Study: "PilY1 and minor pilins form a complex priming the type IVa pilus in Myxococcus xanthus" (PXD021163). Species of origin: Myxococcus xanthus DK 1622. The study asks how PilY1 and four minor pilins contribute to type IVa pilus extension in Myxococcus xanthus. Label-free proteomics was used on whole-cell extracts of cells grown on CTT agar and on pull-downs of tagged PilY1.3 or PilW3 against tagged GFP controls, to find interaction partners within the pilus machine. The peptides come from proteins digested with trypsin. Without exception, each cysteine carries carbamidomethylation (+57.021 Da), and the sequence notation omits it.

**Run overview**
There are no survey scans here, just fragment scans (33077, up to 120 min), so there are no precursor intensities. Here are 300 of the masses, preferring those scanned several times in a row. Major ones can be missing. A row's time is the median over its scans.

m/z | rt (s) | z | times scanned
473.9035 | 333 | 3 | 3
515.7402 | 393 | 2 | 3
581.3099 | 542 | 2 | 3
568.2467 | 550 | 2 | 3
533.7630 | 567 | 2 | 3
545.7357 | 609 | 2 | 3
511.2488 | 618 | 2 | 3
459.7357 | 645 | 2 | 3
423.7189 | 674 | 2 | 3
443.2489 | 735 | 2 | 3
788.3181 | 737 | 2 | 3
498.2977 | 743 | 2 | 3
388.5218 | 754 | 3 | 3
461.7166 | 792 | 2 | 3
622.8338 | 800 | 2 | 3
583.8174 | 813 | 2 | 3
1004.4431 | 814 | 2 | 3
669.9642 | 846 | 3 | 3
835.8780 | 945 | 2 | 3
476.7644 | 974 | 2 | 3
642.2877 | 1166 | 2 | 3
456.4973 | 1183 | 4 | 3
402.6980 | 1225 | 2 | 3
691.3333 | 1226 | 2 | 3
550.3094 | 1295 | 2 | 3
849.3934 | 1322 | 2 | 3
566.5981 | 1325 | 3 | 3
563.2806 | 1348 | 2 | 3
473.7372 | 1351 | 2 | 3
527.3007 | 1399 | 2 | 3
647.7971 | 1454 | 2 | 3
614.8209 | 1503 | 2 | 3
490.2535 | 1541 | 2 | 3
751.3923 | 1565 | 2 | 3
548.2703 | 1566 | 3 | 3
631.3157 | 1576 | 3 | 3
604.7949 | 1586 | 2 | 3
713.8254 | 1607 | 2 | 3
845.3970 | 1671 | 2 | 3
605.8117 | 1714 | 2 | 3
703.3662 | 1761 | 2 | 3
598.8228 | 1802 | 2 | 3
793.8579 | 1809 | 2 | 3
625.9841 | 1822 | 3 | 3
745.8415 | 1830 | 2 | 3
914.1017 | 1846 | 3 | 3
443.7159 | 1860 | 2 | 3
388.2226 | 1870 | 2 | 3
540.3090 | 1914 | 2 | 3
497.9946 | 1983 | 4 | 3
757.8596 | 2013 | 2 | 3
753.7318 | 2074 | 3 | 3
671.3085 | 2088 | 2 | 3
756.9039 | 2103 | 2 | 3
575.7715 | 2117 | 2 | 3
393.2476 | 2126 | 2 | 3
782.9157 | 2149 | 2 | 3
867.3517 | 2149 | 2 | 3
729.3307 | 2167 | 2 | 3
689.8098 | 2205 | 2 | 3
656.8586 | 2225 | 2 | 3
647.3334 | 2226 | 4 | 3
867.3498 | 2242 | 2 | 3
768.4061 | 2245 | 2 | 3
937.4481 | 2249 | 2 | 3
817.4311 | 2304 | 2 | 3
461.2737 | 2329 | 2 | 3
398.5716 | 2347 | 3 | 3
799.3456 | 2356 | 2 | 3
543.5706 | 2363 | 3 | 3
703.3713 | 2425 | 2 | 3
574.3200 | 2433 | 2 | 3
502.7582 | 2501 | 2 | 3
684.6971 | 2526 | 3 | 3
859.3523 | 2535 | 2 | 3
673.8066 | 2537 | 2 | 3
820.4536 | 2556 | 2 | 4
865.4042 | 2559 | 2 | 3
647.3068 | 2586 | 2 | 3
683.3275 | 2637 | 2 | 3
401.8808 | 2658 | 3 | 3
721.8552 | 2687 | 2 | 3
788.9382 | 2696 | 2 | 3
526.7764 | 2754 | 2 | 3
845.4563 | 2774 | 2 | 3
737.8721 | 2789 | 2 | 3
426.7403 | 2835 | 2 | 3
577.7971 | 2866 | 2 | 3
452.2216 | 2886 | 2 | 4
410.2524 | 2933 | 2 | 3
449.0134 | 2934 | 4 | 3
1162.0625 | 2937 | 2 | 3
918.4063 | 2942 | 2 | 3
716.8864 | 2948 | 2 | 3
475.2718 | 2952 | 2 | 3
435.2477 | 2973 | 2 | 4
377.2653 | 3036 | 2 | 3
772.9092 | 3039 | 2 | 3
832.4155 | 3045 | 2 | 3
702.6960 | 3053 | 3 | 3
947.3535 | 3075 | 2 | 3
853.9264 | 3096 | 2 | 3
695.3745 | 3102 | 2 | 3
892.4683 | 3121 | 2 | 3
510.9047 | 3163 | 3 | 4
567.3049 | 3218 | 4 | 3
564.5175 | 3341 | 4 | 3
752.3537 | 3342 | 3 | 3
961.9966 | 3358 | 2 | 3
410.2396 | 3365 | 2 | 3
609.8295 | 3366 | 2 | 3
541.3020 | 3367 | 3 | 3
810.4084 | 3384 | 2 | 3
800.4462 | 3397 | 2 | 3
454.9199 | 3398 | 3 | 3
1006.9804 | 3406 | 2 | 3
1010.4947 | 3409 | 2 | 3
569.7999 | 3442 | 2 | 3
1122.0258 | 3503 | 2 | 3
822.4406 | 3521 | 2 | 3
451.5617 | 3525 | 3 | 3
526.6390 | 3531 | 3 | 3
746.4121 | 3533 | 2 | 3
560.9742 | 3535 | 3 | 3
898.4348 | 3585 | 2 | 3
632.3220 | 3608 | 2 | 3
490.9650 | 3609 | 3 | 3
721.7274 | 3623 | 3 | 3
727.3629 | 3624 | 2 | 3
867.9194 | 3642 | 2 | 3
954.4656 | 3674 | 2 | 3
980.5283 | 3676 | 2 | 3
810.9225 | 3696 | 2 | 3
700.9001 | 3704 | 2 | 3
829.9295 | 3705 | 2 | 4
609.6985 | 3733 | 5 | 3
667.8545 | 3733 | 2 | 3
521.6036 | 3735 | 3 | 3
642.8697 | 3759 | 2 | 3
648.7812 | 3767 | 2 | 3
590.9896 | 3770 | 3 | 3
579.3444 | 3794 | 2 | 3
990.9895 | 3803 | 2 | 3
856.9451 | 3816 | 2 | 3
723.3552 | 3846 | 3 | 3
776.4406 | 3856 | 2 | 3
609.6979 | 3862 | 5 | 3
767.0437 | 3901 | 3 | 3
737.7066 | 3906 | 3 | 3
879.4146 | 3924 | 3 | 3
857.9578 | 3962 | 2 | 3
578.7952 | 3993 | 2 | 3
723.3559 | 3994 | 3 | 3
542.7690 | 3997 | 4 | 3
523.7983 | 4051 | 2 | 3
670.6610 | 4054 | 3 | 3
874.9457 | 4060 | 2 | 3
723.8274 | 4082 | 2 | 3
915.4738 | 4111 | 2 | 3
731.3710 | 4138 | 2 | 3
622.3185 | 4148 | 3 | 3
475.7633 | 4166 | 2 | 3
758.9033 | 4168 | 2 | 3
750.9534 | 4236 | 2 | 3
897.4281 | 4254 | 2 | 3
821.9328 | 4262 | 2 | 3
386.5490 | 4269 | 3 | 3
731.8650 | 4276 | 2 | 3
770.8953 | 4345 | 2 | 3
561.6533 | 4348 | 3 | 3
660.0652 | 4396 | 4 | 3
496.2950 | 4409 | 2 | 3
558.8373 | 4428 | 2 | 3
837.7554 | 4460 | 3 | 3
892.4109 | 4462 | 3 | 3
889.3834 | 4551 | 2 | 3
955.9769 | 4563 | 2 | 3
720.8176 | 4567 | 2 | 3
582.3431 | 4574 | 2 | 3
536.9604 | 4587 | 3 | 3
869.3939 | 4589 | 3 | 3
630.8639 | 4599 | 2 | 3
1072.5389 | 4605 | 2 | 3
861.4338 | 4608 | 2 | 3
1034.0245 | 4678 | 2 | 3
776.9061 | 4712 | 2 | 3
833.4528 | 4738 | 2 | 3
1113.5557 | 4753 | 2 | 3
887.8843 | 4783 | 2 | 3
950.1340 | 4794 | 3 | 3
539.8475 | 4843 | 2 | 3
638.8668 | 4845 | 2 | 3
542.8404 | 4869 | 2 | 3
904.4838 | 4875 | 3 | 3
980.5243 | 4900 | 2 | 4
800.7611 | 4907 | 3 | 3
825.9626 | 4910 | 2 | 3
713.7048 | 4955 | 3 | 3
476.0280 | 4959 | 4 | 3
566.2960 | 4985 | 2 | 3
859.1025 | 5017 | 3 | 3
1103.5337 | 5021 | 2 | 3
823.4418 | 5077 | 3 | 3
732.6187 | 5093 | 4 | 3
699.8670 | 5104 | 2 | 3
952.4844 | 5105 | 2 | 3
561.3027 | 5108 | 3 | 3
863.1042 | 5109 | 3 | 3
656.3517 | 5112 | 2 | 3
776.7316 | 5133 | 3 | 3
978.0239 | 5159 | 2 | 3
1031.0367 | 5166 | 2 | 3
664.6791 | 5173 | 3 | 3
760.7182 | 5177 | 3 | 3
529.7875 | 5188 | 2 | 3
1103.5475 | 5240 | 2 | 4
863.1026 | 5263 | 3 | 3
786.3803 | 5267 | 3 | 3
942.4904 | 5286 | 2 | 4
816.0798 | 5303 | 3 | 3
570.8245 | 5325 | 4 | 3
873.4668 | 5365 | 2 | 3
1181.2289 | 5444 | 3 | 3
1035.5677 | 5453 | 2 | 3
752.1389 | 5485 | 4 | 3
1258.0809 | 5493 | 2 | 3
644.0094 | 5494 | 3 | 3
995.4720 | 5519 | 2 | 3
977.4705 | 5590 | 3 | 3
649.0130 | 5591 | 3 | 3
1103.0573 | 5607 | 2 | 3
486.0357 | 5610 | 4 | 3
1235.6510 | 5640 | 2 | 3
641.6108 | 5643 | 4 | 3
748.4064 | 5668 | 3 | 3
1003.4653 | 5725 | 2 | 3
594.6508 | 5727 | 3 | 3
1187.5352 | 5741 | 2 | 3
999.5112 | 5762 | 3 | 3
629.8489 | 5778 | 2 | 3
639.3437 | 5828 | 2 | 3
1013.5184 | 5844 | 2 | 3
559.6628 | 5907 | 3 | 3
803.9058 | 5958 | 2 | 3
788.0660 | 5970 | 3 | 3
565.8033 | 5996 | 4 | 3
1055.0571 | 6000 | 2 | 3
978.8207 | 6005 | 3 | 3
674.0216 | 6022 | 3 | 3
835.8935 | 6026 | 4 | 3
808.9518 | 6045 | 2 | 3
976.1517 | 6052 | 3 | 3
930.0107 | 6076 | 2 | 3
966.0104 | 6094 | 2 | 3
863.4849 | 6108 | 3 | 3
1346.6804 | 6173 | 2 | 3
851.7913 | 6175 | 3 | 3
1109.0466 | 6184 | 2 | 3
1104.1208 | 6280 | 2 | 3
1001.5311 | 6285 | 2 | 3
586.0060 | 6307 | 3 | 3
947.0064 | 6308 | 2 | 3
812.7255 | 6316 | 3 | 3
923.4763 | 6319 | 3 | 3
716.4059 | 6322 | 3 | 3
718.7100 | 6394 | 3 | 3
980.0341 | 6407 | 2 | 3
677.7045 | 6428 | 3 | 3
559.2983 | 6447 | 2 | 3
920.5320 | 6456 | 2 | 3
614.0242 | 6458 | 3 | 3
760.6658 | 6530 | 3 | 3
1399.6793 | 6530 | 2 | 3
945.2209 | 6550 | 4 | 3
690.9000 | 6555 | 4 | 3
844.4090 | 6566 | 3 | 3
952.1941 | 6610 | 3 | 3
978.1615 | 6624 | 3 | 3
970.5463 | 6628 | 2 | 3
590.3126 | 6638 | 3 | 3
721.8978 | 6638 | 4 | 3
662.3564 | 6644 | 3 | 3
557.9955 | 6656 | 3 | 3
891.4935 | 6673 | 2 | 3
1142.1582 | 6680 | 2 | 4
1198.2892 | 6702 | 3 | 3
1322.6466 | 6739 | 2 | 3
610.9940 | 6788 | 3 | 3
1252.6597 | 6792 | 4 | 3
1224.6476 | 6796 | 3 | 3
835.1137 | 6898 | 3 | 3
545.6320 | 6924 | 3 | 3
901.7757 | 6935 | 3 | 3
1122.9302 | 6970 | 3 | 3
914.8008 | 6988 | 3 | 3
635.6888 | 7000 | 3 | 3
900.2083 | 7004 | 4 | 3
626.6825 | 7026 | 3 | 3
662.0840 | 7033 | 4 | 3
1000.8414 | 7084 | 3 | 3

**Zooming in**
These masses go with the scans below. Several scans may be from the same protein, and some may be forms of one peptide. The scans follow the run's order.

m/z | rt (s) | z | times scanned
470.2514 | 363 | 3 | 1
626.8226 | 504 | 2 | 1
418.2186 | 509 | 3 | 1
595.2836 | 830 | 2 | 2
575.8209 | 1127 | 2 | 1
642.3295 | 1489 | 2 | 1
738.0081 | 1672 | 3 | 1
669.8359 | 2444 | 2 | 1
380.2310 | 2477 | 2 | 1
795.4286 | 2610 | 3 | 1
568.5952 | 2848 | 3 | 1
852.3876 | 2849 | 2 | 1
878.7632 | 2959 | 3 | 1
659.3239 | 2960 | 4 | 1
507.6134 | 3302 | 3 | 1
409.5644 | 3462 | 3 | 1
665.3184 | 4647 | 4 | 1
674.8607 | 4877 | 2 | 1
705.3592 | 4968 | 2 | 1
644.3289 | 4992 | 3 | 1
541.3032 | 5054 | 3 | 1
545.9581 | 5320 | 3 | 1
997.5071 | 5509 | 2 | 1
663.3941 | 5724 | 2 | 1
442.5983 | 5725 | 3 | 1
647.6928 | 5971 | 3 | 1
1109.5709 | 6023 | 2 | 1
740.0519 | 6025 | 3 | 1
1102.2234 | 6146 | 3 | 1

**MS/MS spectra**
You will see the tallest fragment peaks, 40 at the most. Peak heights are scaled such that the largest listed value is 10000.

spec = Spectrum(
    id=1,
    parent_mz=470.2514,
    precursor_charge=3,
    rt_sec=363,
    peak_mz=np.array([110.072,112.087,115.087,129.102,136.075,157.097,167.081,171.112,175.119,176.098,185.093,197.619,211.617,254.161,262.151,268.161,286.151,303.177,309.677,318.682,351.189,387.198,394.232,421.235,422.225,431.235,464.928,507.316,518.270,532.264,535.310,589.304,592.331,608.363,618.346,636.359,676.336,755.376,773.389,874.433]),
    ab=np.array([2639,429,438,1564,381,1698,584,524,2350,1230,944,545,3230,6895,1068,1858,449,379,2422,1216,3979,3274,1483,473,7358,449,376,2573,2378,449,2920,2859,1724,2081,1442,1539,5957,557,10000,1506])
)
Top hit: RGHAITPSASQQR [high, 99%]
Source protein: Glycosyl transferase, group 2 family protein (MXAN_4619, Q1D3I6)
Assignments: 175.12 [y1], 303.18 [y2], 431.24 [y3], 518.27 [y4], 589.30 [y5], 676.34 [y6], 773.39 [y7], 387.20 [y7++], 874.43 [y8], 351.19 [b3], 176.10 [b3++], 422.23 [b4], 211.62 [b4++], 535.31 [b5], 268.16 [b5++], 636.36 [b6], 318.68 [b6++], 286.15 [y2-NH3], 755.38 [y7-H2O], 618.35 [b6-H2O], 309.68 [b6-H2O++], 394.23 [a4], 507.32 [a5], 608.36 [a6], 157.10 [int. PS-CO], 167.08 [int. PS-H2O], 185.09 [int. PS], 110.07 [immonium H], 112.09 [immonium R-NH3]

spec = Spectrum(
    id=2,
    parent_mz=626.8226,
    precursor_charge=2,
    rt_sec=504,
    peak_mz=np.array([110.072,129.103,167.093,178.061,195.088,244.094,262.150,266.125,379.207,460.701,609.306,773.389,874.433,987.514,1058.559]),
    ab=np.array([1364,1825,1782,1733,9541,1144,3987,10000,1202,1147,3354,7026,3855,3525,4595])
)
Compared with scan 1, this peptide measures about 156.10 Da lighter. The peaks in common include that scan's y7 and y8. Moved by the same mass: that scan's b3 to 195.09 (b2 here), b4 to 266.13 (b3 here), b5 to 379.21 (b4 here).
Top hit: GHAITPSASQQR [fairly high, 90%]
Source protein: Glycosyl transferase, group 2 family protein (MXAN_4619, Q1D3I6)
Assignments: 773.39 [y7], 874.43 [y8], 987.51 [y9], 1058.56 [y10], 195.09 [b2], 266.13 [b3], 379.21 [b4], 167.09 [a2], 110.07 [immonium H]

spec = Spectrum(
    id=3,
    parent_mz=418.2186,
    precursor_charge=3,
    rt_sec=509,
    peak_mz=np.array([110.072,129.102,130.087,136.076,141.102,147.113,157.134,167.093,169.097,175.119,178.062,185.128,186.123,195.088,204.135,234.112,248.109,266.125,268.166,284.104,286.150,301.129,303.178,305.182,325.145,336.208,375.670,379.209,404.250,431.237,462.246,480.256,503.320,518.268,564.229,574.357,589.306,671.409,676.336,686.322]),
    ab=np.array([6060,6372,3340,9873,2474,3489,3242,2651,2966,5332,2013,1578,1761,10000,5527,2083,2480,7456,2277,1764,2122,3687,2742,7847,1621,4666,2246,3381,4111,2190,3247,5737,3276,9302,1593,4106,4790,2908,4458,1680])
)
Same neutral mass as scan 2, at another charge and at about the same time. Shared peaks include that scan's b2, b3 and b4.
Top hit: GHAITPSASQQR [high, 99%]
Source protein: Glycosyl transferase, group 2 family protein (MXAN_4619, Q1D3I6)
Assignments: 175.12 [y1], 303.18 [y2], 431.24 [y3], 518.27 [y4], 589.31 [y5], 676.34 [y6], 195.09 [b2], 266.13 [b3], 379.21 [b4], 480.26 [b5], 286.15 [y2-NH3], 462.25 [b5-H2O], 167.09 [a2], 157.13 [int. AI-CO], 185.13 [int. AI], 110.07 [immonium H]

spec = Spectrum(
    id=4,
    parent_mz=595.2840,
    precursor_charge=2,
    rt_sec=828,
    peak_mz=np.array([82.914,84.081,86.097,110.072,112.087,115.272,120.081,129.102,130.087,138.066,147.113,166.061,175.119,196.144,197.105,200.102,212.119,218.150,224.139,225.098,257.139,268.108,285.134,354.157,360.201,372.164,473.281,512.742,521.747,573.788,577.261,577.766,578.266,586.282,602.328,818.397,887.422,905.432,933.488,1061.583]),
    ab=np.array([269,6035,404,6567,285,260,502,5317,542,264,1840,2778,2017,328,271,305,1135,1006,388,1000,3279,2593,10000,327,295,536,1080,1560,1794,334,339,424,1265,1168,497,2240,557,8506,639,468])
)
Top hit: FHSSEELANR [high, 99%]
Source protein: Glycosyl transferase, group 2 family protein (MXAN_4619, Q1D3I6)
Assignments: 175.12 [y1], 360.20 [y3], 473.28 [y4], 602.33 [y5], 818.40 [y7], 905.43 [y8], 521.75 [y9++], 285.13 [b2], 372.16 [b3], 887.42 [y8-H2O], 512.74 [y9-H2O++], 354.16 [b3-H2O], 257.14 [a2], 586.28 [precursor-H2O++], 197.11 [int. HS-CO], 225.10 [int. HS], 86.10 [immonium L/I], 110.07 [immonium H], 112.09 [immonium R-NH3], 120.08 [immonium F]

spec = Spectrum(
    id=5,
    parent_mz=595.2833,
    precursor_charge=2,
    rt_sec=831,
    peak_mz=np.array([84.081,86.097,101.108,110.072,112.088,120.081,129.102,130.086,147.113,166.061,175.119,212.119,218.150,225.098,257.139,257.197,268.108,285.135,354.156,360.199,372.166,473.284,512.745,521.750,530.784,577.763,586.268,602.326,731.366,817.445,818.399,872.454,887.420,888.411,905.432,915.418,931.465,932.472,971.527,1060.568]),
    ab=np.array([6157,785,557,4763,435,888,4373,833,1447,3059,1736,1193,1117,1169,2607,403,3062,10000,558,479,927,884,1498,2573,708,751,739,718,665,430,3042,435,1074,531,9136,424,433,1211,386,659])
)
The same precursor as scan 4 and at about the same time. Shared peaks include that scan's b3, y1, y3, y4, y5, y7, y8 and y9++.
Top hit: FHSSEELANR [high, 99%]
Source protein: Glycosyl transferase, group 2 family protein (MXAN_4619, Q1D3I6)
Assignments: 175.12 [y1], 360.20 [y3], 473.28 [y4], 602.33 [y5], 731.37 [y6], 818.40 [y7], 905.43 [y8], 521.75 [y9++], 285.14 [b2], 372.17 [b3], 887.42 [y8-H2O], 888.41 [y8-NH3], 512.75 [y9-H2O++], 354.16 [b3-H2O], 257.14 [a2], 225.10 [int. HS], 86.10 [immonium L/I], 110.07 [immonium H], 112.09 [immonium R-NH3], 120.08 [immonium F]

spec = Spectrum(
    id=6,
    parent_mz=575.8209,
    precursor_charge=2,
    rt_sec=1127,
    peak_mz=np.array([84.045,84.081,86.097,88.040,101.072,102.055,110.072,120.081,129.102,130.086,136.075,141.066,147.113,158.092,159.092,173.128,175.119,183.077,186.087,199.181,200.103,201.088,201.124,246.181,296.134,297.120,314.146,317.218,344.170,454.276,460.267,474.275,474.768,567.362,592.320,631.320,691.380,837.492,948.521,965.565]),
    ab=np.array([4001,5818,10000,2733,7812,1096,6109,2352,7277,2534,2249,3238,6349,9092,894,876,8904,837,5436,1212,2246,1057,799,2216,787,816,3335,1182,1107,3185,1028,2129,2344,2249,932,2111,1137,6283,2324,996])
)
Top hit: NAQGNVLHAVK [high, 99%]
Source protein: WD domain, G-beta repeat protein (MXAN_4130, Q1D4W8)
Assignments: 147.11 [y1], 246.18 [y2], 317.22 [y3], 454.28 [y4], 567.36 [y5], 837.49 [y8], 186.09 [b2], 314.15 [b3], 129.10 [y1-H2O], 130.09 [y1-NH3], 948.52 [y9-NH3], 474.77 [y9-NH3++], 296.13 [b3-H2O], 297.12 [b3-NH3], 158.09 [a2], 200.10 [int. AQ], 84.05 [immonium Q-NH3], 84.08 [immonium K-NH3], 86.10 [immonium L/I], 101.07 [immonium Q], 110.07 [immonium H]

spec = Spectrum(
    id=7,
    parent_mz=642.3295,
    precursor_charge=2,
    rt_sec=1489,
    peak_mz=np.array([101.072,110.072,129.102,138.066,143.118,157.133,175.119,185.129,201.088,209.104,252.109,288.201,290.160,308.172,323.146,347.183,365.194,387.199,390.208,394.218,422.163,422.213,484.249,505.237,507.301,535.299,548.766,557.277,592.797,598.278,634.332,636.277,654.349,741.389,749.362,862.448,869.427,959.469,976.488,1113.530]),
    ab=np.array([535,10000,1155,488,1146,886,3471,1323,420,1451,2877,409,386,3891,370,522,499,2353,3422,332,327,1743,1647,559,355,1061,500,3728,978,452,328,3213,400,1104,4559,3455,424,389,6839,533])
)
Top hit: VAHNLIMDSQR [high, 99%]
Source protein: Glycosyl transferase, group 2 family protein (MXAN_4619, Q1D3I6)
Assignments: 175.12 [y1], 390.21 [y3], 505.24 [y4], 636.28 [y5], 749.36 [y6], 862.45 [y7], 976.49 [y8], 557.28 [y9++], 592.80 [y10++], 308.17 [b3], 422.21 [b4], 535.30 [b5], 959.47 [y8-NH3], 548.77 [y9-NH3++], 290.16 [b3-H2O], 143.12 [a2], 394.22 [a4], 507.30 [a5], 209.10 [int. AH], 252.11 [int. HN], 323.15 [int. AHN], 365.19 [int. HNL], 101.07 [immonium Q], 110.07 [immonium H]

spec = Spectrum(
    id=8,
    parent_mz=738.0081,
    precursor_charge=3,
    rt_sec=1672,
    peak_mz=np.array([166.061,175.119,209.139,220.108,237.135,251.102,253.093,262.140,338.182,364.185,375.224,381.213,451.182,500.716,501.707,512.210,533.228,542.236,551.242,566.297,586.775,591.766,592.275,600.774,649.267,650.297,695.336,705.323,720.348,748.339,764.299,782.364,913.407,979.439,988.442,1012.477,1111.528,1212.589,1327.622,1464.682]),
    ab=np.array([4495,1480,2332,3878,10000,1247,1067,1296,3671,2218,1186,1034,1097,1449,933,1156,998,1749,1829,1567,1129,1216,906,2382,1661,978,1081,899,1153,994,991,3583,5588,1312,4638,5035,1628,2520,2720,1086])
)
Top hit: VHGTSEHHDTVVMSEVEYR [high, 99%]
Source protein: WD domain, G-beta repeat protein (MXAN_4130, Q1D4W8)
Assignments: 175.12 [y1], 338.18 [y2], 566.30 [y4], 695.34 [y5], 782.36 [y6], 913.41 [y7], 1012.48 [y8], 1212.59 [y10], 1327.62 [y11], 1464.68 [y12], 988.44 [y17++], 237.14 [b2], 748.34 [b7], 500.72 [b9++], 551.24 [b10++], 600.77 [b11++], 979.44 [y17-H2O++], 542.24 [b10-H2O++], 591.77 [b11-H2O++], 209.14 [a2], 253.09 [int. HD]

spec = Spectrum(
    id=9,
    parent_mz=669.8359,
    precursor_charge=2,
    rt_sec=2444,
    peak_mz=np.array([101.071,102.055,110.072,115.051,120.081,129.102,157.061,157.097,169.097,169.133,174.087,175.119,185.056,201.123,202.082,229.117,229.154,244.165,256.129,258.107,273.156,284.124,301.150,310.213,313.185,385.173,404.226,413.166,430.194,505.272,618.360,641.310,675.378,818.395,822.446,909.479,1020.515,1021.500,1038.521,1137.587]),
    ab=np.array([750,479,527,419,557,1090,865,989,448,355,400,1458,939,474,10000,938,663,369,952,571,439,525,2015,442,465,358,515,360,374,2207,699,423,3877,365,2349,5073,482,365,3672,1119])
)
Top hit: SNVESFGITTQR [high, 99%]
Source protein: WD domain, G-beta repeat protein (MXAN_4130, Q1D4W8)
Assignments: 175.12 [y1], 404.23 [y3], 505.27 [y4], 618.36 [y5], 675.38 [y6], 822.45 [y7], 909.48 [y8], 1038.52 [y9], 1137.59 [y10], 202.08 [b2], 301.15 [b3], 430.19 [b4], 1020.52 [y9-H2O], 1021.50 [y9-NH3], 185.06 [b2-NH3], 284.12 [b3-NH3], 413.17 [b4-NH3], 174.09 [a2], 273.16 [a3], 201.12 [int. VE-CO], 229.12 [int. VE], 101.07 [immonium Q], 102.06 [immonium E], 120.08 [immonium F]

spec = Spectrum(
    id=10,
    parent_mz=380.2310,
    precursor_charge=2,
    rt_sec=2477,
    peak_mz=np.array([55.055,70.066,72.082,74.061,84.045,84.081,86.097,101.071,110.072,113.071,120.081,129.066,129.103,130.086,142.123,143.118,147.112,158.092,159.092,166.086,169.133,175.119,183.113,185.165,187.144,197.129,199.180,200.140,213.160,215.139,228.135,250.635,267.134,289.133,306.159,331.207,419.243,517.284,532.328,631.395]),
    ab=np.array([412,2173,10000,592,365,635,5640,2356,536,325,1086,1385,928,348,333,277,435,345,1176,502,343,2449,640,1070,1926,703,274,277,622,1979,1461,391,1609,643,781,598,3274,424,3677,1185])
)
Top hit: GAVLLMR [high, 99%]
Source protein: Glycosyl transferase, group 2 family protein (MXAN_4619, Q1D3I6)
Assignments: 175.12 [y1], 306.16 [y2], 419.24 [y3], 532.33 [y4], 631.40 [y5], 129.07 [b2], 228.14 [b3], 158.09 [y1-NH3], 289.13 [y2-NH3], 101.07 [a2], 200.14 [a3], 185.17 [int. VL-CO], 213.16 [int. VL], 72.08 [immonium V], 86.10 [immonium L/I]

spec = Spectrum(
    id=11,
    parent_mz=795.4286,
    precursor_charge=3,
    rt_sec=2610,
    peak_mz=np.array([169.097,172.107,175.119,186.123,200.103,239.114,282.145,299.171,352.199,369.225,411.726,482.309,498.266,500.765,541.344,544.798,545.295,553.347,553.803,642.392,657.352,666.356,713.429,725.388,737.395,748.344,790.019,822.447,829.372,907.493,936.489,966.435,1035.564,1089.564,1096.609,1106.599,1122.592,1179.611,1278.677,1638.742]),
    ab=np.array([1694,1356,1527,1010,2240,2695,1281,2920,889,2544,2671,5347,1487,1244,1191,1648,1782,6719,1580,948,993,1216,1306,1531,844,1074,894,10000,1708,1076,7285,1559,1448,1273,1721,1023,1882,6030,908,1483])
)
Top hit: QAVAGKPAPASGAVGSVNPGDAPPLR [fairly high, 90%]
Source protein: Glycosyl transferase, group 2 family protein (MXAN_4619, Q1D3I6)
Assignments: 175.12 [y1], 482.31 [y4], 553.35 [y5], 725.39 [y7], 822.45 [y8], 411.73 [y8++], 936.49 [y9], 1122.59 [y11], 1179.61 [y12], 1278.68 [y13], 200.10 [b2], 299.17 [b3], 1035.56 [b12], 1106.60 [b13], 553.80 [b13++], 282.15 [b3-NH3], 352.20 [b4-H2O], 1089.56 [b13-NH3], 544.80 [b13-H2O++], 666.36 [b16-H2O++], 172.11 [a2], 169.10 [int. PA], 186.12 [int. GK], 545.30 [b13-H2O++ isotope]

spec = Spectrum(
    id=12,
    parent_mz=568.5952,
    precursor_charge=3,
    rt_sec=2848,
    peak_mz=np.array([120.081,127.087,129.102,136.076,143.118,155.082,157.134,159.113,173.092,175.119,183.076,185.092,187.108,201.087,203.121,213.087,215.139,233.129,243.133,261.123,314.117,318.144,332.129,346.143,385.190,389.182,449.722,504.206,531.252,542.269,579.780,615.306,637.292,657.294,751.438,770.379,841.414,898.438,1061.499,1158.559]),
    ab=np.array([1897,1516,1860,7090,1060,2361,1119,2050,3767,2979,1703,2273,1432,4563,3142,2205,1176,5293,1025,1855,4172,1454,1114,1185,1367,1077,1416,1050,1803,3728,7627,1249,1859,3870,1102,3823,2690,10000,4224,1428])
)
Top hit: EAMVDPYGALDTHER [high, 99%]
Source protein: Glycosyl transferase, group 2 family protein (MXAN_4619, Q1D3I6)
Assignments: 175.12 [y1], 542.27 [y4], 657.29 [y5], 770.38 [y6], 841.41 [y7], 898.44 [y8], 449.72 [y8++], 1061.50 [y9], 531.25 [y9++], 1158.56 [y10], 579.78 [y10++], 637.29 [y11++], 201.09 [b2], 332.13 [b3], 183.08 [b2-H2O], 314.12 [b3-H2O], 173.09 [a2], 185.09 [int. DP-CO], 213.09 [int. DP], 233.13 [int. PY-CO], 261.12 [int. PY], 318.14 [int. PYG], 346.14 [int. MVD], 389.18 [int. PYGA], 136.08 [immonium Y]

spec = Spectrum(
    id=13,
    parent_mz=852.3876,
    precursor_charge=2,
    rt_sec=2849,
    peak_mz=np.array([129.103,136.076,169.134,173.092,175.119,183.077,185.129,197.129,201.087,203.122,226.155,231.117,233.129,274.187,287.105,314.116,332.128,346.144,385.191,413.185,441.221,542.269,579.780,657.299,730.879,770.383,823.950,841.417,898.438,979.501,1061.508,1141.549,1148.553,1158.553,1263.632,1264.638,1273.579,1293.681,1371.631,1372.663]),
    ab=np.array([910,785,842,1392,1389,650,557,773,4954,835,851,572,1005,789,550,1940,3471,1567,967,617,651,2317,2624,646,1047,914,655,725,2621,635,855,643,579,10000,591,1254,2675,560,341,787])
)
Same neutral mass as scan 12, at another charge and at about the same time. The peaks in common include scan 12's y4, y5, y6, y7, y8, y9, y10 and y10++.
Top hit: EAMVDPYGALDTHER [high, 99%]
Source protein: Glycosyl transferase, group 2 family protein (MXAN_4619, Q1D3I6)
Assignments: 175.12 [y1], 441.22 [y3], 542.27 [y4], 657.30 [y5], 770.38 [y6], 841.42 [y7], 898.44 [y8], 1061.51 [y9], 1158.55 [y10], 579.78 [y10++], 1273.58 [y11], 201.09 [b2], 332.13 [b3], 183.08 [b2-H2O], 314.12 [b3-H2O], 413.19 [b4-H2O], 173.09 [a2], 185.13 [int. AL], 203.12 [int. MV-CO], 231.12 [int. MV], 346.14 [int. MVD], 136.08 [immonium Y]

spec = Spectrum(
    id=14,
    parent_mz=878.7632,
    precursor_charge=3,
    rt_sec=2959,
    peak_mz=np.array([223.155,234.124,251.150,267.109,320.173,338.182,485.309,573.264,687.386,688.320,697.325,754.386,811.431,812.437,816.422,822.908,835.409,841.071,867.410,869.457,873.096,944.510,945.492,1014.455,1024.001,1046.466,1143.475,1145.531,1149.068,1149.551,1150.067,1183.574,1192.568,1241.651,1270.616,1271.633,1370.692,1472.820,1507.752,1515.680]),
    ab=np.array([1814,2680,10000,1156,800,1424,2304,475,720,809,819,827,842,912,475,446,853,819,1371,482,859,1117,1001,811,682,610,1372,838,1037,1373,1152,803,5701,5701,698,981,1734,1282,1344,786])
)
Top hit: LHSSYGTLMHHEPNTLEVENLGR [fairly high, 90%]
Source protein: Glycosyl transferase, group 2 family protein (MXAN_4619, Q1D3I6)
Assignments: 687.39 [y6], 816.42 [y7], 1241.65 [y11], 1370.69 [y12], 1507.75 [y13], 754.39 [y13++], 822.91 [y14++], 1192.57 [y21++], 841.07 [y22+++], 251.15 [b2], 338.18 [b3], 697.33 [b12++], 1024.00 [b18++], 1145.53 [b20++], 1183.57 [y21-H2O++], 320.17 [b3-H2O], 688.32 [b12-H2O++], 223.16 [a2], 873.10 [precursor-NH3+++], 267.11 [int. HE]

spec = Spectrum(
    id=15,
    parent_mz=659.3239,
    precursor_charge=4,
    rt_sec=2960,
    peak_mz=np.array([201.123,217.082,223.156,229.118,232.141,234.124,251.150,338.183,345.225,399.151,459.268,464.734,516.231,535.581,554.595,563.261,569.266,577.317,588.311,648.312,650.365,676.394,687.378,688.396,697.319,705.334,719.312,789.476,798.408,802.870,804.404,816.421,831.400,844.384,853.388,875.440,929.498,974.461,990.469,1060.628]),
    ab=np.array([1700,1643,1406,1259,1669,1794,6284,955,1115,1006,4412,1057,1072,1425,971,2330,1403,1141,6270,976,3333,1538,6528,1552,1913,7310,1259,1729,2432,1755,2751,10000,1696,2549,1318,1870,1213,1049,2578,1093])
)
The same neutral mass as scan 14, in a different charge state and at about the same time. The peaks in common include that scan's b2, b3, b12++, y6 and y7.
Top hit: LHSSYGTLMHHEPNTLEVENLGR [high, 99%]
Source protein: Glycosyl transferase, group 2 family protein (MXAN_4619, Q1D3I6)
Assignments: 232.14 [y2], 345.23 [y3], 459.27 [y4], 588.31 [y5], 687.38 [y6], 816.42 [y7], 929.50 [y8], 251.15 [b2], 338.18 [b3], 990.47 [b9], 697.32 [b12++], 802.87 [b14++], 535.58 [b14+++], 853.39 [b15++], 569.27 [b15+++], 974.46 [b17++], 798.41 [y7-H2O], 844.38 [b15-H2O++], 223.16 [a2], 201.12 [int. EV-CO], 229.12 [int. EV]
Likely co-fragmented peptide: TDLDAVGALCER [z=2] - 217.08 [b2], 516.23 [b5], 648.31 [y5], 705.33 [y6], 804.40 [y7], 875.44 [y8]

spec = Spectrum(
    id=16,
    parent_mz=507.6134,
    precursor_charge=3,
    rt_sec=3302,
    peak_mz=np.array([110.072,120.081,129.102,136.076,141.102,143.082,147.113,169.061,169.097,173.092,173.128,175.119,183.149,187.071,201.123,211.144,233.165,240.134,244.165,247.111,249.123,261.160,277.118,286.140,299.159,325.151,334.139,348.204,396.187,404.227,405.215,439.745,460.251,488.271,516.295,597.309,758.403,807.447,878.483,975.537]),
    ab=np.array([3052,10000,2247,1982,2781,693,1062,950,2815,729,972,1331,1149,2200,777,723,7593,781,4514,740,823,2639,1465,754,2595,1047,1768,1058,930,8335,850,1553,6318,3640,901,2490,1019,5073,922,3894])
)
Top hit: LFEGVPAPLHPSTR [high, 99%]
Source protein: Glycosyl transferase, group 2 family protein (MXAN_4619, Q1D3I6)
Assignments: 175.12 [y1], 460.25 [y4], 597.31 [y5], 299.16 [y5++], 807.45 [y7], 404.23 [y7++], 878.48 [y8], 439.75 [y8++], 975.54 [y9], 488.27 [y9++], 261.16 [b2], 233.17 [a2], 141.10 [int. PA-CO], 169.06 [int. EG-H2O], 169.10 [int. PA], 183.15 [int. PL-CO], 187.07 [int. EG], 211.14 [int. PL], 249.12 [int. FE-CO], 277.12 [int. FE], 286.14 [int. EGV], 334.14 [int. FEG], 348.20 [int. PLH], 516.30 [int. PAPLH], 110.07 [immonium H], 120.08 [immonium F]

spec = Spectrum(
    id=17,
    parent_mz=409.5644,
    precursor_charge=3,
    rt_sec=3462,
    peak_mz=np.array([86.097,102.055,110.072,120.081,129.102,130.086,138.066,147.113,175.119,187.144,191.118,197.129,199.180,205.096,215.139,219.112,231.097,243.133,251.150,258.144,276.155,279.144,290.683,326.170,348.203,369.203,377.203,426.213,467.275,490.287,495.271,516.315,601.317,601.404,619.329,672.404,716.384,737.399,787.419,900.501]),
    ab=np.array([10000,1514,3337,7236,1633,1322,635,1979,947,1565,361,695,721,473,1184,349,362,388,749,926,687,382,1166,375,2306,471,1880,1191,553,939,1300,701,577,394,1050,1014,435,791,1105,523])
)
Top hit: PLHFLEITEK [fairly high, 90%]
Source protein: HTH HARE-type domain-containing protein (MXAN_4155, Q1D4U3)
Assignments: 147.11 [y1], 276.16 [y2], 377.20 [y3], 490.29 [y4], 619.33 [y5], 348.20 [b3], 495.27 [b4], 737.40 [b6], 369.20 [b6++], 129.10 [y1-H2O], 130.09 [y1-NH3], 258.14 [y2-H2O], 601.32 [y5-H2O], 467.28 [a4], 187.14 [int. IT-CO], 197.13 [int. IT-H2O], 215.14 [int. IT], 231.10 [int. TE], 243.13 [int. LE], 251.15 [int. LH], 86.10 [immonium L/I], 102.06 [immonium E], 110.07 [immonium H], 120.08 [immonium F]

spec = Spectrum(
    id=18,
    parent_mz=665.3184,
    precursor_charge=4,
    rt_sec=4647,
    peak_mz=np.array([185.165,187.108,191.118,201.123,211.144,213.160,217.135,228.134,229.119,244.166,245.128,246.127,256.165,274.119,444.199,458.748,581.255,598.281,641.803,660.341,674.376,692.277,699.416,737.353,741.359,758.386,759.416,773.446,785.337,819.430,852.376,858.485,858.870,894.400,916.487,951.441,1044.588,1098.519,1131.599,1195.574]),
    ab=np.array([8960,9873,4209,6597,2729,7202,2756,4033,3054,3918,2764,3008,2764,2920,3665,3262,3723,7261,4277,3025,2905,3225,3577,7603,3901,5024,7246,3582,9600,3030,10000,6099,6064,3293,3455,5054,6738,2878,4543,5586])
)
Top hit: LVLNSACLAFGDDSPFVDGVHCHK [high, 99%]
Source protein: Glycosyl transferase, group 2 family protein (MXAN_4619, Q1D3I6)
Assignments: 444.20 [y3], 581.26 [y4], 737.35 [y6], 852.38 [y7], 951.44 [y8], 1098.52 [y9], 1195.57 [y10], 598.28 [y10++], 641.80 [y11++], 785.34 [y14++], 858.87 [y15++], 894.40 [y16++], 213.16 [b2], 758.39 [b7], 741.36 [b7-NH3], 185.17 [a2], 217.14 [int. PF-CO], 228.13 [int. LN], 245.13 [int. PF], 246.13 [int. CL-CO], 274.12 [int. CL]

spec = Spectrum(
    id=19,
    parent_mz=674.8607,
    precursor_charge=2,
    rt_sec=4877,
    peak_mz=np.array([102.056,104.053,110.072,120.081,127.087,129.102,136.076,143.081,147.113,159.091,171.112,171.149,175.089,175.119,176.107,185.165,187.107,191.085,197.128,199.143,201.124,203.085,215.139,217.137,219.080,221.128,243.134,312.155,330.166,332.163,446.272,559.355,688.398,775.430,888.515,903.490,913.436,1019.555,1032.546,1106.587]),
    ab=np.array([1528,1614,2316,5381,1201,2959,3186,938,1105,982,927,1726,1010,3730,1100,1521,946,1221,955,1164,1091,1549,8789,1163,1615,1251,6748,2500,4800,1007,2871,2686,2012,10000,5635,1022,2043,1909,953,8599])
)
Top hit: LESMLSELGTLR [high, 99%]
Source protein: WD domain, G-beta repeat protein (MXAN_4130, Q1D4W8)
Assignments: 175.12 [y1], 446.27 [y4], 559.36 [y5], 688.40 [y6], 775.43 [y7], 888.52 [y8], 1019.56 [y9], 1106.59 [y10], 243.13 [b2], 330.17 [b3], 312.16 [b3-H2O], 215.14 [a2], 171.11 [int. LG], 191.09 [int. SM-CO], 201.12 [int. LS], 219.08 [int. SM], 332.16 [int. SML], 102.06 [immonium E], 104.05 [immonium M]

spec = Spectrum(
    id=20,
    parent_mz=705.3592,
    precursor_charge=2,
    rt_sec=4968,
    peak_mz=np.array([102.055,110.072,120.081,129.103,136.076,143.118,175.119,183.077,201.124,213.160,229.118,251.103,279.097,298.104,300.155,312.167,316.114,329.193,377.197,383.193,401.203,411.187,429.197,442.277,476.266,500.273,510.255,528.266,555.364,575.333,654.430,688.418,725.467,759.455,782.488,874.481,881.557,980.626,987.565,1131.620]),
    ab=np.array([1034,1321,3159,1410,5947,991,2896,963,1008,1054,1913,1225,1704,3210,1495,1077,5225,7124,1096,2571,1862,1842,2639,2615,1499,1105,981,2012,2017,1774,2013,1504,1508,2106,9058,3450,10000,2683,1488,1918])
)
Top hit: YDGSLDALVVAMR [high, 99%]
Source protein: Glycosyl transferase, group 2 family protein (MXAN_4619, Q1D3I6)
Assignments: 175.12 [y1], 377.20 [y3], 476.27 [y4], 575.33 [y5], 688.42 [y6], 759.46 [y7], 874.48 [y8], 987.57 [y9], 1131.62 [y11], 279.10 [b2], 251.10 [a2], 300.16 [int. LDA], 136.08 [immonium Y]
Likely co-fragmented peptide: EADLVVGAVLIPGR [z=2] - 316.11 [b3], 329.19 [y3], 429.20 [b4], 442.28 [y4], 528.27 [b5], 555.36 [y5], 654.43 [y6], 725.47 [y7], 782.49 [y8], 881.56 [y9], 980.63 [y10]

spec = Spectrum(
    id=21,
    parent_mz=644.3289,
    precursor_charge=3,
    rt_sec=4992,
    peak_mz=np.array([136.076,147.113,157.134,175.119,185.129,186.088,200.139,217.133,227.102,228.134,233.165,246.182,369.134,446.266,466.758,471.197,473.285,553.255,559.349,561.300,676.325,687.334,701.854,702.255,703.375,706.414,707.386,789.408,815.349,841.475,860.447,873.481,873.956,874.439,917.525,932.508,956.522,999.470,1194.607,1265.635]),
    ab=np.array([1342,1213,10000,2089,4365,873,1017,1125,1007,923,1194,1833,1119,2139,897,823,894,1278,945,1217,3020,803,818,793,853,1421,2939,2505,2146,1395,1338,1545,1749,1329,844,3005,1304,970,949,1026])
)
Top hit: AILACHAFDPEFLAEVK [high, 99%]
Source protein: Glycosyl transferase, group 2 family protein (MXAN_4619, Q1D3I6)
Assignments: 147.11 [y1], 246.18 [y2], 446.27 [y4], 559.35 [y5], 706.41 [y6], 932.51 [y8], 466.76 [y8++], 1194.61 [y10], 1265.64 [y11], 701.85 [y12++], 185.13 [b2], 999.47 [b9], 157.13 [a2], 227.10 [int. PE], 369.13 [int. ACH], 471.20 [int. HAFD], 687.33 [int. PEFLAE]

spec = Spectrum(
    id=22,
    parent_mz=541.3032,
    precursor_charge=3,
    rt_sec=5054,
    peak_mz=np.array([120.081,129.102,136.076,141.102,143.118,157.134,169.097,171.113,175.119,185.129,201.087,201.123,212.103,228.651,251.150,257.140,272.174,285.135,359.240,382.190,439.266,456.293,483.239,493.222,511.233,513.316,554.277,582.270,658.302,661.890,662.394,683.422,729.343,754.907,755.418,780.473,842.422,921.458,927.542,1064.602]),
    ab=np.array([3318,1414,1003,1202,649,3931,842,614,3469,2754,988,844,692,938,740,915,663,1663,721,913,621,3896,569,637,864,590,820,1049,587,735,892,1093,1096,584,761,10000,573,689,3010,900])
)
Top hit: IAEMLHFPGGLPALR [high, 99%]
Source protein: WD domain, G-beta repeat protein (MXAN_4130, Q1D4W8)
Assignments: 175.12 [y1], 359.24 [y3], 456.29 [y4], 228.65 [y4++], 683.42 [y7], 780.47 [y8], 927.54 [y9], 1064.60 [y10], 754.91 [y14++], 185.13 [b2], 842.42 [b7], 439.27 [y4-NH3], 921.46 [b8-H2O], 157.13 [a2], 141.10 [int. PA-CO], 143.12 [int. GL-CO], 169.10 [int. PA], 171.11 [int. GL], 201.09 [int. AE], 212.10 [int. PGG], 251.15 [int. LH], 257.14 [int. HF-CO], 285.14 [int. HF], 382.19 [int. MLH], 511.23 [int. EMLH], 120.08 [immonium F]

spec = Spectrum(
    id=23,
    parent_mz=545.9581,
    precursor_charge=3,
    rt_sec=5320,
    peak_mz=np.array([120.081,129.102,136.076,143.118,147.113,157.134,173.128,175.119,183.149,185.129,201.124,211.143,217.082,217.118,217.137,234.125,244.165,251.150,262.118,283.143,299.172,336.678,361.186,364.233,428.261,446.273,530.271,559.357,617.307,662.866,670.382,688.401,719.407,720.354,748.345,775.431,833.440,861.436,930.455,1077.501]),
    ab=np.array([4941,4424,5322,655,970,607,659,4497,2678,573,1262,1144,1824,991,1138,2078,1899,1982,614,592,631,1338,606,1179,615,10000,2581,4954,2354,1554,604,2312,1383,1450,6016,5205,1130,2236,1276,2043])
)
Against scan 19, the neutral mass is about 287.15 Da heavier. Shared peaks include that scan's y1, y4, y5, y6 and y7. Moved by the same mass: scan 19's b2 to 530.27 (b4 here), b3 to 617.31 (b5 here).
Top hit: MRLESMLSELGTLR [high, 99%]
Source protein: WD domain, G-beta repeat protein (MXAN_4130, Q1D4W8)
Assignments: 175.12 [y1], 446.27 [y4], 559.36 [y5], 688.40 [y6], 775.43 [y7], 201.12 [b3++], 530.27 [b4], 617.31 [b5], 748.35 [b6], 861.44 [b7], 1077.50 [b9], 428.26 [y4-H2O], 670.38 [y6-H2O], 930.46 [b8-H2O], 720.35 [a6], 833.44 [a7], 217.08 [int. ES]

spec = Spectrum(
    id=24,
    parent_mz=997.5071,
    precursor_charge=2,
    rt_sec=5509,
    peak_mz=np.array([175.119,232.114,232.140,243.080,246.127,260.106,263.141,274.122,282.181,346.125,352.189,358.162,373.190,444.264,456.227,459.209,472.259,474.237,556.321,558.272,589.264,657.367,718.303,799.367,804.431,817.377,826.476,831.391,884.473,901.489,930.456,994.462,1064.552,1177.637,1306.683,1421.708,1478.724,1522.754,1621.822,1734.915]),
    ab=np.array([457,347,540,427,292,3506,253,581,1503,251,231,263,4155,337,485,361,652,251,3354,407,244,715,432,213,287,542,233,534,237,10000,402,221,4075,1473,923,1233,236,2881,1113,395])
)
Top hit: VCLVTDELYPFTPGGIGR [high, 99%]
Source protein: Glycosyl transferase, group 2 family protein (MXAN_4619, Q1D3I6)
Assignments: 175.12 [y1], 232.14 [y2], 556.32 [y6], 657.37 [y7], 804.43 [y8], 901.49 [y9], 1064.55 [y10], 1177.64 [y11], 1306.68 [y12], 1421.71 [y13], 1522.75 [y14], 1621.82 [y15], 1734.92 [y16], 260.11 [b2], 373.19 [b3], 472.26 [b4], 817.38 [b7], 930.46 [b8], 799.37 [b7-H2O], 232.11 [a2], 444.26 [a4], 246.13 [int. CL-CO], 274.12 [int. CL], 346.13 [int. TDE], 358.16 [int. DEL], 459.21 [int. TDEL], 474.24 [int. CLVT]

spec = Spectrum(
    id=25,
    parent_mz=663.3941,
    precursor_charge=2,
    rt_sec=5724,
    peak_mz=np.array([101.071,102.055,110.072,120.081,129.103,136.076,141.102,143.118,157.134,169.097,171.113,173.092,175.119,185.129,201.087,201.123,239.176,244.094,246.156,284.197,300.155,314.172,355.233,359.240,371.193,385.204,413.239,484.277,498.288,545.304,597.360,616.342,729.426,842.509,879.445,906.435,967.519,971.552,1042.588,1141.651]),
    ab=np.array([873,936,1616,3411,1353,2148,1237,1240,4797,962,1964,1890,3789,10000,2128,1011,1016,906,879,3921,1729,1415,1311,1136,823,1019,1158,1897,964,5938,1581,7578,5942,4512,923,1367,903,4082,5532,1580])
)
Top hit: ALVAELIAGELAR [high, 99%]
Source protein: HipA-like kinase domain-containing protein (MXAN_0652, Q1DEK3)
Assignments: 175.12 [y1], 246.16 [y2], 359.24 [y3], 545.30 [y5], 616.34 [y6], 729.43 [y7], 842.51 [y8], 971.55 [y9], 1042.59 [y10], 1141.65 [y11], 185.13 [b2], 284.20 [b3], 355.23 [b4], 484.28 [b5], 597.36 [b6], 157.13 [a2], 143.12 [int. VA-CO], 171.11 [int. VA], 173.09 [int. AE-CO], 201.09 [int. AE], 300.16 [int. VAE], 314.17 [int. AEL], 371.19 [int. IAGE], 413.24 [int. LVAE], 102.06 [immonium E]

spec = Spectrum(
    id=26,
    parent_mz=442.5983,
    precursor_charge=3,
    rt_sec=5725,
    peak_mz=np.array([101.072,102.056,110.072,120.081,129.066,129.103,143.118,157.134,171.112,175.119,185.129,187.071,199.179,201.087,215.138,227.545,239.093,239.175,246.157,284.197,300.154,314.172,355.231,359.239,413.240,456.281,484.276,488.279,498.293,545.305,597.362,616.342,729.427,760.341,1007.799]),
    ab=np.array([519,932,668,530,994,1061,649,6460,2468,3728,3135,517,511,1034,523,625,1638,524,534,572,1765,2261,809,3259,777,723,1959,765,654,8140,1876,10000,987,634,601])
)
The same neutral mass as scan 25, at another charge and at about the same time. Recurring here: that scan's b5, b6, y1, y2, y3, y5, y6 and y7.
Top hit: ALVAELIAGELAR [high, 99%]
Source protein: HipA-like kinase domain-containing protein (MXAN_0652, Q1DEK3)
Assignments: 175.12 [y1], 246.16 [y2], 359.24 [y3], 488.28 [y4], 545.31 [y5], 616.34 [y6], 729.43 [y7], 185.13 [b2], 284.20 [b3], 355.23 [b4], 484.28 [b5], 597.36 [b6], 413.24 [y8-NH3++], 157.13 [a2], 456.28 [a5], 101.07 [int. AG-CO], 129.07 [int. AG], 143.12 [int. VA-CO], 171.11 [int. VA], 187.07 [int. GE], 201.09 [int. AE], 300.15 [int. VAE], 314.17 [int. AEL], 102.06 [immonium E]

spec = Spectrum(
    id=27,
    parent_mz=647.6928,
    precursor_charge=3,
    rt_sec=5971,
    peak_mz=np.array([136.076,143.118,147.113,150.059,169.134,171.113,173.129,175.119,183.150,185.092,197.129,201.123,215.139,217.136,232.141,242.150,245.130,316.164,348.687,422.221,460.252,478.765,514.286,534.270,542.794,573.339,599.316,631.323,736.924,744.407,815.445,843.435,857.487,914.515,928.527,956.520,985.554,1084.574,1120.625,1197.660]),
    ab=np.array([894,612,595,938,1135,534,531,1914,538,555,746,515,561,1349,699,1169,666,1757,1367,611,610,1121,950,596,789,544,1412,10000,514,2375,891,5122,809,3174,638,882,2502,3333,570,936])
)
Top hit: LREEAPFIAGLLPMVER [high, 99%]
Source protein: Sugar ABC transporter, periplasmic sugar-binding protein (MXAN_7295, Q1CW15)
Assignments: 175.12 [y1], 534.27 [y4], 631.32 [y5], 316.16 [y5++], 744.41 [y6], 857.49 [y7], 914.52 [y8], 985.55 [y9], 599.32 [b5], 348.69 [b6++], 843.44 [b7], 422.22 [b7++], 956.52 [b8], 478.77 [b8++], 514.29 [b9++], 1084.57 [b10], 542.79 [b10++], 1197.66 [b11], 815.45 [a7], 928.53 [a8], 143.12 [int. GL-CO], 171.11 [int. GL], 242.15 [int. IAG], 245.13 [int. PF]

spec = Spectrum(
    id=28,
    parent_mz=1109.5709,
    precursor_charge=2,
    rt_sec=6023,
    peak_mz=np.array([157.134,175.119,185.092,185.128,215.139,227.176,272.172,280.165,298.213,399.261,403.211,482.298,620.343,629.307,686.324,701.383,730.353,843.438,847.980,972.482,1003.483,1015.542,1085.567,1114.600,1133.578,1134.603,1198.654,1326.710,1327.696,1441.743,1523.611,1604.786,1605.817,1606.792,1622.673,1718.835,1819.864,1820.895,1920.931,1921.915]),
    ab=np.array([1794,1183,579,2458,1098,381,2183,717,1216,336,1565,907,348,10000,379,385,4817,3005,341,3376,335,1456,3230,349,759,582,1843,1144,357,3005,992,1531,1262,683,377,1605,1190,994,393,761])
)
Top hit: AILTTNYDQLLELTPEMPR [high, 99%]
Source protein: WD domain, G-beta repeat protein (MXAN_4130, Q1D4W8)
Assignments: 175.12 [y1], 272.17 [y2], 403.21 [y3], 629.31 [y5], 730.35 [y6], 843.44 [y7], 972.48 [y8], 1085.57 [y9], 1198.65 [y10], 1326.71 [y11], 1441.74 [y12], 1604.79 [y13], 1718.84 [y14], 1920.93 [y16], 185.13 [b2], 298.21 [b3], 399.26 [b4], 1133.58 [b10], 482.30 [b5-H2O], 1003.48 [b9-NH3], 157.13 [a2], 215.14 [int. LT], 227.18 [int. IL]

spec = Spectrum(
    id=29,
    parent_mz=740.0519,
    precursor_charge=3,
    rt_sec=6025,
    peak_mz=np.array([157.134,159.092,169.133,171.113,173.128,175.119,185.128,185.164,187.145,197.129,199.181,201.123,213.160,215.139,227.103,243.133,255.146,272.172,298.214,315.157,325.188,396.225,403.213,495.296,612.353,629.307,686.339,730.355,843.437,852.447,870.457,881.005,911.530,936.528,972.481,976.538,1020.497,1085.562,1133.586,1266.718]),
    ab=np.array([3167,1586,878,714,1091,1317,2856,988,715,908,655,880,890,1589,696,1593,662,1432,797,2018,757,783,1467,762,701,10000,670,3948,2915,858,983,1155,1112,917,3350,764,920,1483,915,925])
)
The same neutral mass as scan 28, in a different charge state and at about the same time. Shared peaks include that scan's y1, y2, y3, y5, y6, y7, y8 and y9.
Top hit: AILTTNYDQLLELTPEMPR [high, 99%]
Source protein: WD domain, G-beta repeat protein (MXAN_4130, Q1D4W8)
Assignments: 175.12 [y1], 272.17 [y2], 403.21 [y3], 629.31 [y5], 315.16 [y5++], 730.36 [y6], 843.44 [y7], 972.48 [y8], 1085.56 [y9], 185.13 [b2], 298.21 [b3], 1020.50 [b9], 1133.59 [b10], 255.15 [y2-NH3], 157.13 [a2], 187.15 [int. LT-CO], 197.13 [int. LT-H2O], 215.14 [int. LT], 227.10 [int. PE], 243.13 [int. LE]

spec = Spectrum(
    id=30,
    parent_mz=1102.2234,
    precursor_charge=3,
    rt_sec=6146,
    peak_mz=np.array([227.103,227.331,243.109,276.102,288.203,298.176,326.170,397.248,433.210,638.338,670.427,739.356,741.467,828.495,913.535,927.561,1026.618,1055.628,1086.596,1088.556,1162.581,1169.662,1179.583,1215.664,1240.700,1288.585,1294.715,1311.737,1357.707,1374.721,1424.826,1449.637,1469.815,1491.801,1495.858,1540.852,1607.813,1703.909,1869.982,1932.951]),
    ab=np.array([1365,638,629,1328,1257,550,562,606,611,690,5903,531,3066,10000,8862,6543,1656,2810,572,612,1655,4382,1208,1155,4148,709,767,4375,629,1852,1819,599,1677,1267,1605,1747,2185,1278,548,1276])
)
Top hit: QFKGFMTYLGDCPTYALAANQVSAPTALLR [fairly high, 90%]
Source protein: Glycosyl transferase, group 2 family protein (MXAN_4619, Q1D3I6)
Assignments: 288.20 [y2], 670.43 [y6], 741.47 [y7], 828.50 [y8], 927.56 [y9], 1055.63 [y10], 1169.66 [y11], 1240.70 [y12], 1311.74 [y13], 1424.83 [y14], 1495.86 [y15], 739.36 [b6], 1294.72 [y13-NH3], 243.11 [int. NQ], 433.21 [int. PTYA]
Likely co-fragmented peptide: LIM[Oxidation]QYASENLIPVTLELGGK [z=2] - 913.54 [y9], 1026.62 [y10], 1469.82 [y14], 1540.85 [y15], 1703.91 [y16]

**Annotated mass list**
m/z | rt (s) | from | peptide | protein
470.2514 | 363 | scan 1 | RGHAITPSASQQR | Glycosyl transferase, group 2 family protein (Q1D3I6)
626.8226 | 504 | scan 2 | GHAITPSASQQR | Glycosyl transferase, group 2 family protein (Q1D3I6)
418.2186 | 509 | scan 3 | GHAITPSASQQR | Glycosyl transferase, group 2 family protein (Q1D3I6)
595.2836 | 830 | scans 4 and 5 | FHSSEELANR | Glycosyl transferase, group 2 family protein (Q1D3I6)
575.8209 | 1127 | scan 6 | NAQGNVLHAVK | WD domain, G-beta repeat protein (Q1D4W8)
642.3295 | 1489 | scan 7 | VAHNLIMDSQR | Glycosyl transferase, group 2 family protein (Q1D3I6)
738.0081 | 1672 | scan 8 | VHGTSEHHDTVVMSEVEYR | WD domain, G-beta repeat protein (Q1D4W8)
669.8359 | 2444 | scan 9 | SNVESFGITTQR | WD domain, G-beta repeat protein (Q1D4W8)
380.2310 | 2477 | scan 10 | GAVLLMR | Glycosyl transferase, group 2 family protein (Q1D3I6)
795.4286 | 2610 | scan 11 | QAVAGKPAPASGAVGSVNPGDAPPLR | Glycosyl transferase, group 2 family protein (Q1D3I6)
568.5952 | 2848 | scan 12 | EAMVDPYGALDTHER | Glycosyl transferase, group 2 family protein (Q1D3I6)
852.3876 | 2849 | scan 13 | EAMVDPYGALDTHER | Glycosyl transferase, group 2 family protein (Q1D3I6)
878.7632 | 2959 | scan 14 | LHSSYGTLMHHEPNTLEVENLGR | Glycosyl transferase, group 2 family protein (Q1D3I6)
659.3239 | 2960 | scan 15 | LHSSYGTLMHHEPNTLEVENLGR | Glycosyl transferase, group 2 family protein (Q1D3I6)
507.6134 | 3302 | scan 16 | LFEGVPAPLHPSTR | Glycosyl transferase, group 2 family protein (Q1D3I6)
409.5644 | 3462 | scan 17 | PLHFLEITEK | HTH HARE-type domain-containing protein (Q1D4U3)
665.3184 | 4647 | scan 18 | LVLNSACLAFGDDSPFVDGVHCHK | Glycosyl transferase, group 2 family protein (Q1D3I6)
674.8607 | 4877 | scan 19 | LESMLSELGTLR | WD domain, G-beta repeat protein (Q1D4W8)
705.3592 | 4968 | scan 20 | YDGSLDALVVAMR | Glycosyl transferase, group 2 family protein (Q1D3I6)
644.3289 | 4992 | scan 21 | AILACHAFDPEFLAEVK | Glycosyl transferase, group 2 family protein (Q1D3I6)
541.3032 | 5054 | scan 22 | IAEMLHFPGGLPALR | WD domain, G-beta repeat protein (Q1D4W8)
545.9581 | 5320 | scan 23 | MRLESMLSELGTLR | WD domain, G-beta repeat protein (Q1D4W8)
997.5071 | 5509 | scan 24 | VCLVTDELYPFTPGGIGR | Glycosyl transferase, group 2 family protein (Q1D3I6)
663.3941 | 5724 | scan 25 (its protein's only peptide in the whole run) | ALVAELIAGELAR | HipA-like kinase domain-containing protein (Q1DEK3) (rests on one peptide)
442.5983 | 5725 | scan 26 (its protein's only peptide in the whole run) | ALVAELIAGELAR | HipA-like kinase domain-containing protein (Q1DEK3) (rests on one peptide)
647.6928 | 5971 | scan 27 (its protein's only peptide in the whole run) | LREEAPFIAGLLPMVER | Sugar ABC transporter, periplasmic sugar-binding protein (Q1CW15) (rests on one peptide)
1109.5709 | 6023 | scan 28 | AILTTNYDQLLELTPEMPR | WD domain, G-beta repeat protein (Q1D4W8)
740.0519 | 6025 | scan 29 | AILTTNYDQLLELTPEMPR | WD domain, G-beta repeat protein (Q1D4W8)
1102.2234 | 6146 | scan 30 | QFKGFMTYLGDCPTYALAANQVSAPTALLR | Glycosyl transferase, group 2 family protein (Q1D3I6)

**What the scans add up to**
- Scans 1, 2, 3, 4, 5, 7, 10, 11, 12, 13, 14, 15, 16, 18, 20, 21, 24 and 30: 14 peptides of Glycosyl transferase, group 2 family protein (MXAN_4619, Q1D3I6). These scans cover residues 6-34, 151-173, 258-264, 273-289, 341-377, 538-577, 621-633, 642-655, 665-679 and 726-751 of its 780 residues.
- Scans 6, 8, 9, 19, 22, 23, 28 and 29: 7 peptides of WD domain, G-beta repeat protein (MXAN_4130, Q1D4W8). These scans cover residues 252-262, 506-520, 1190-1203, 1239-1257, 1283-1301 and 1341-1352 of its 1399 residues.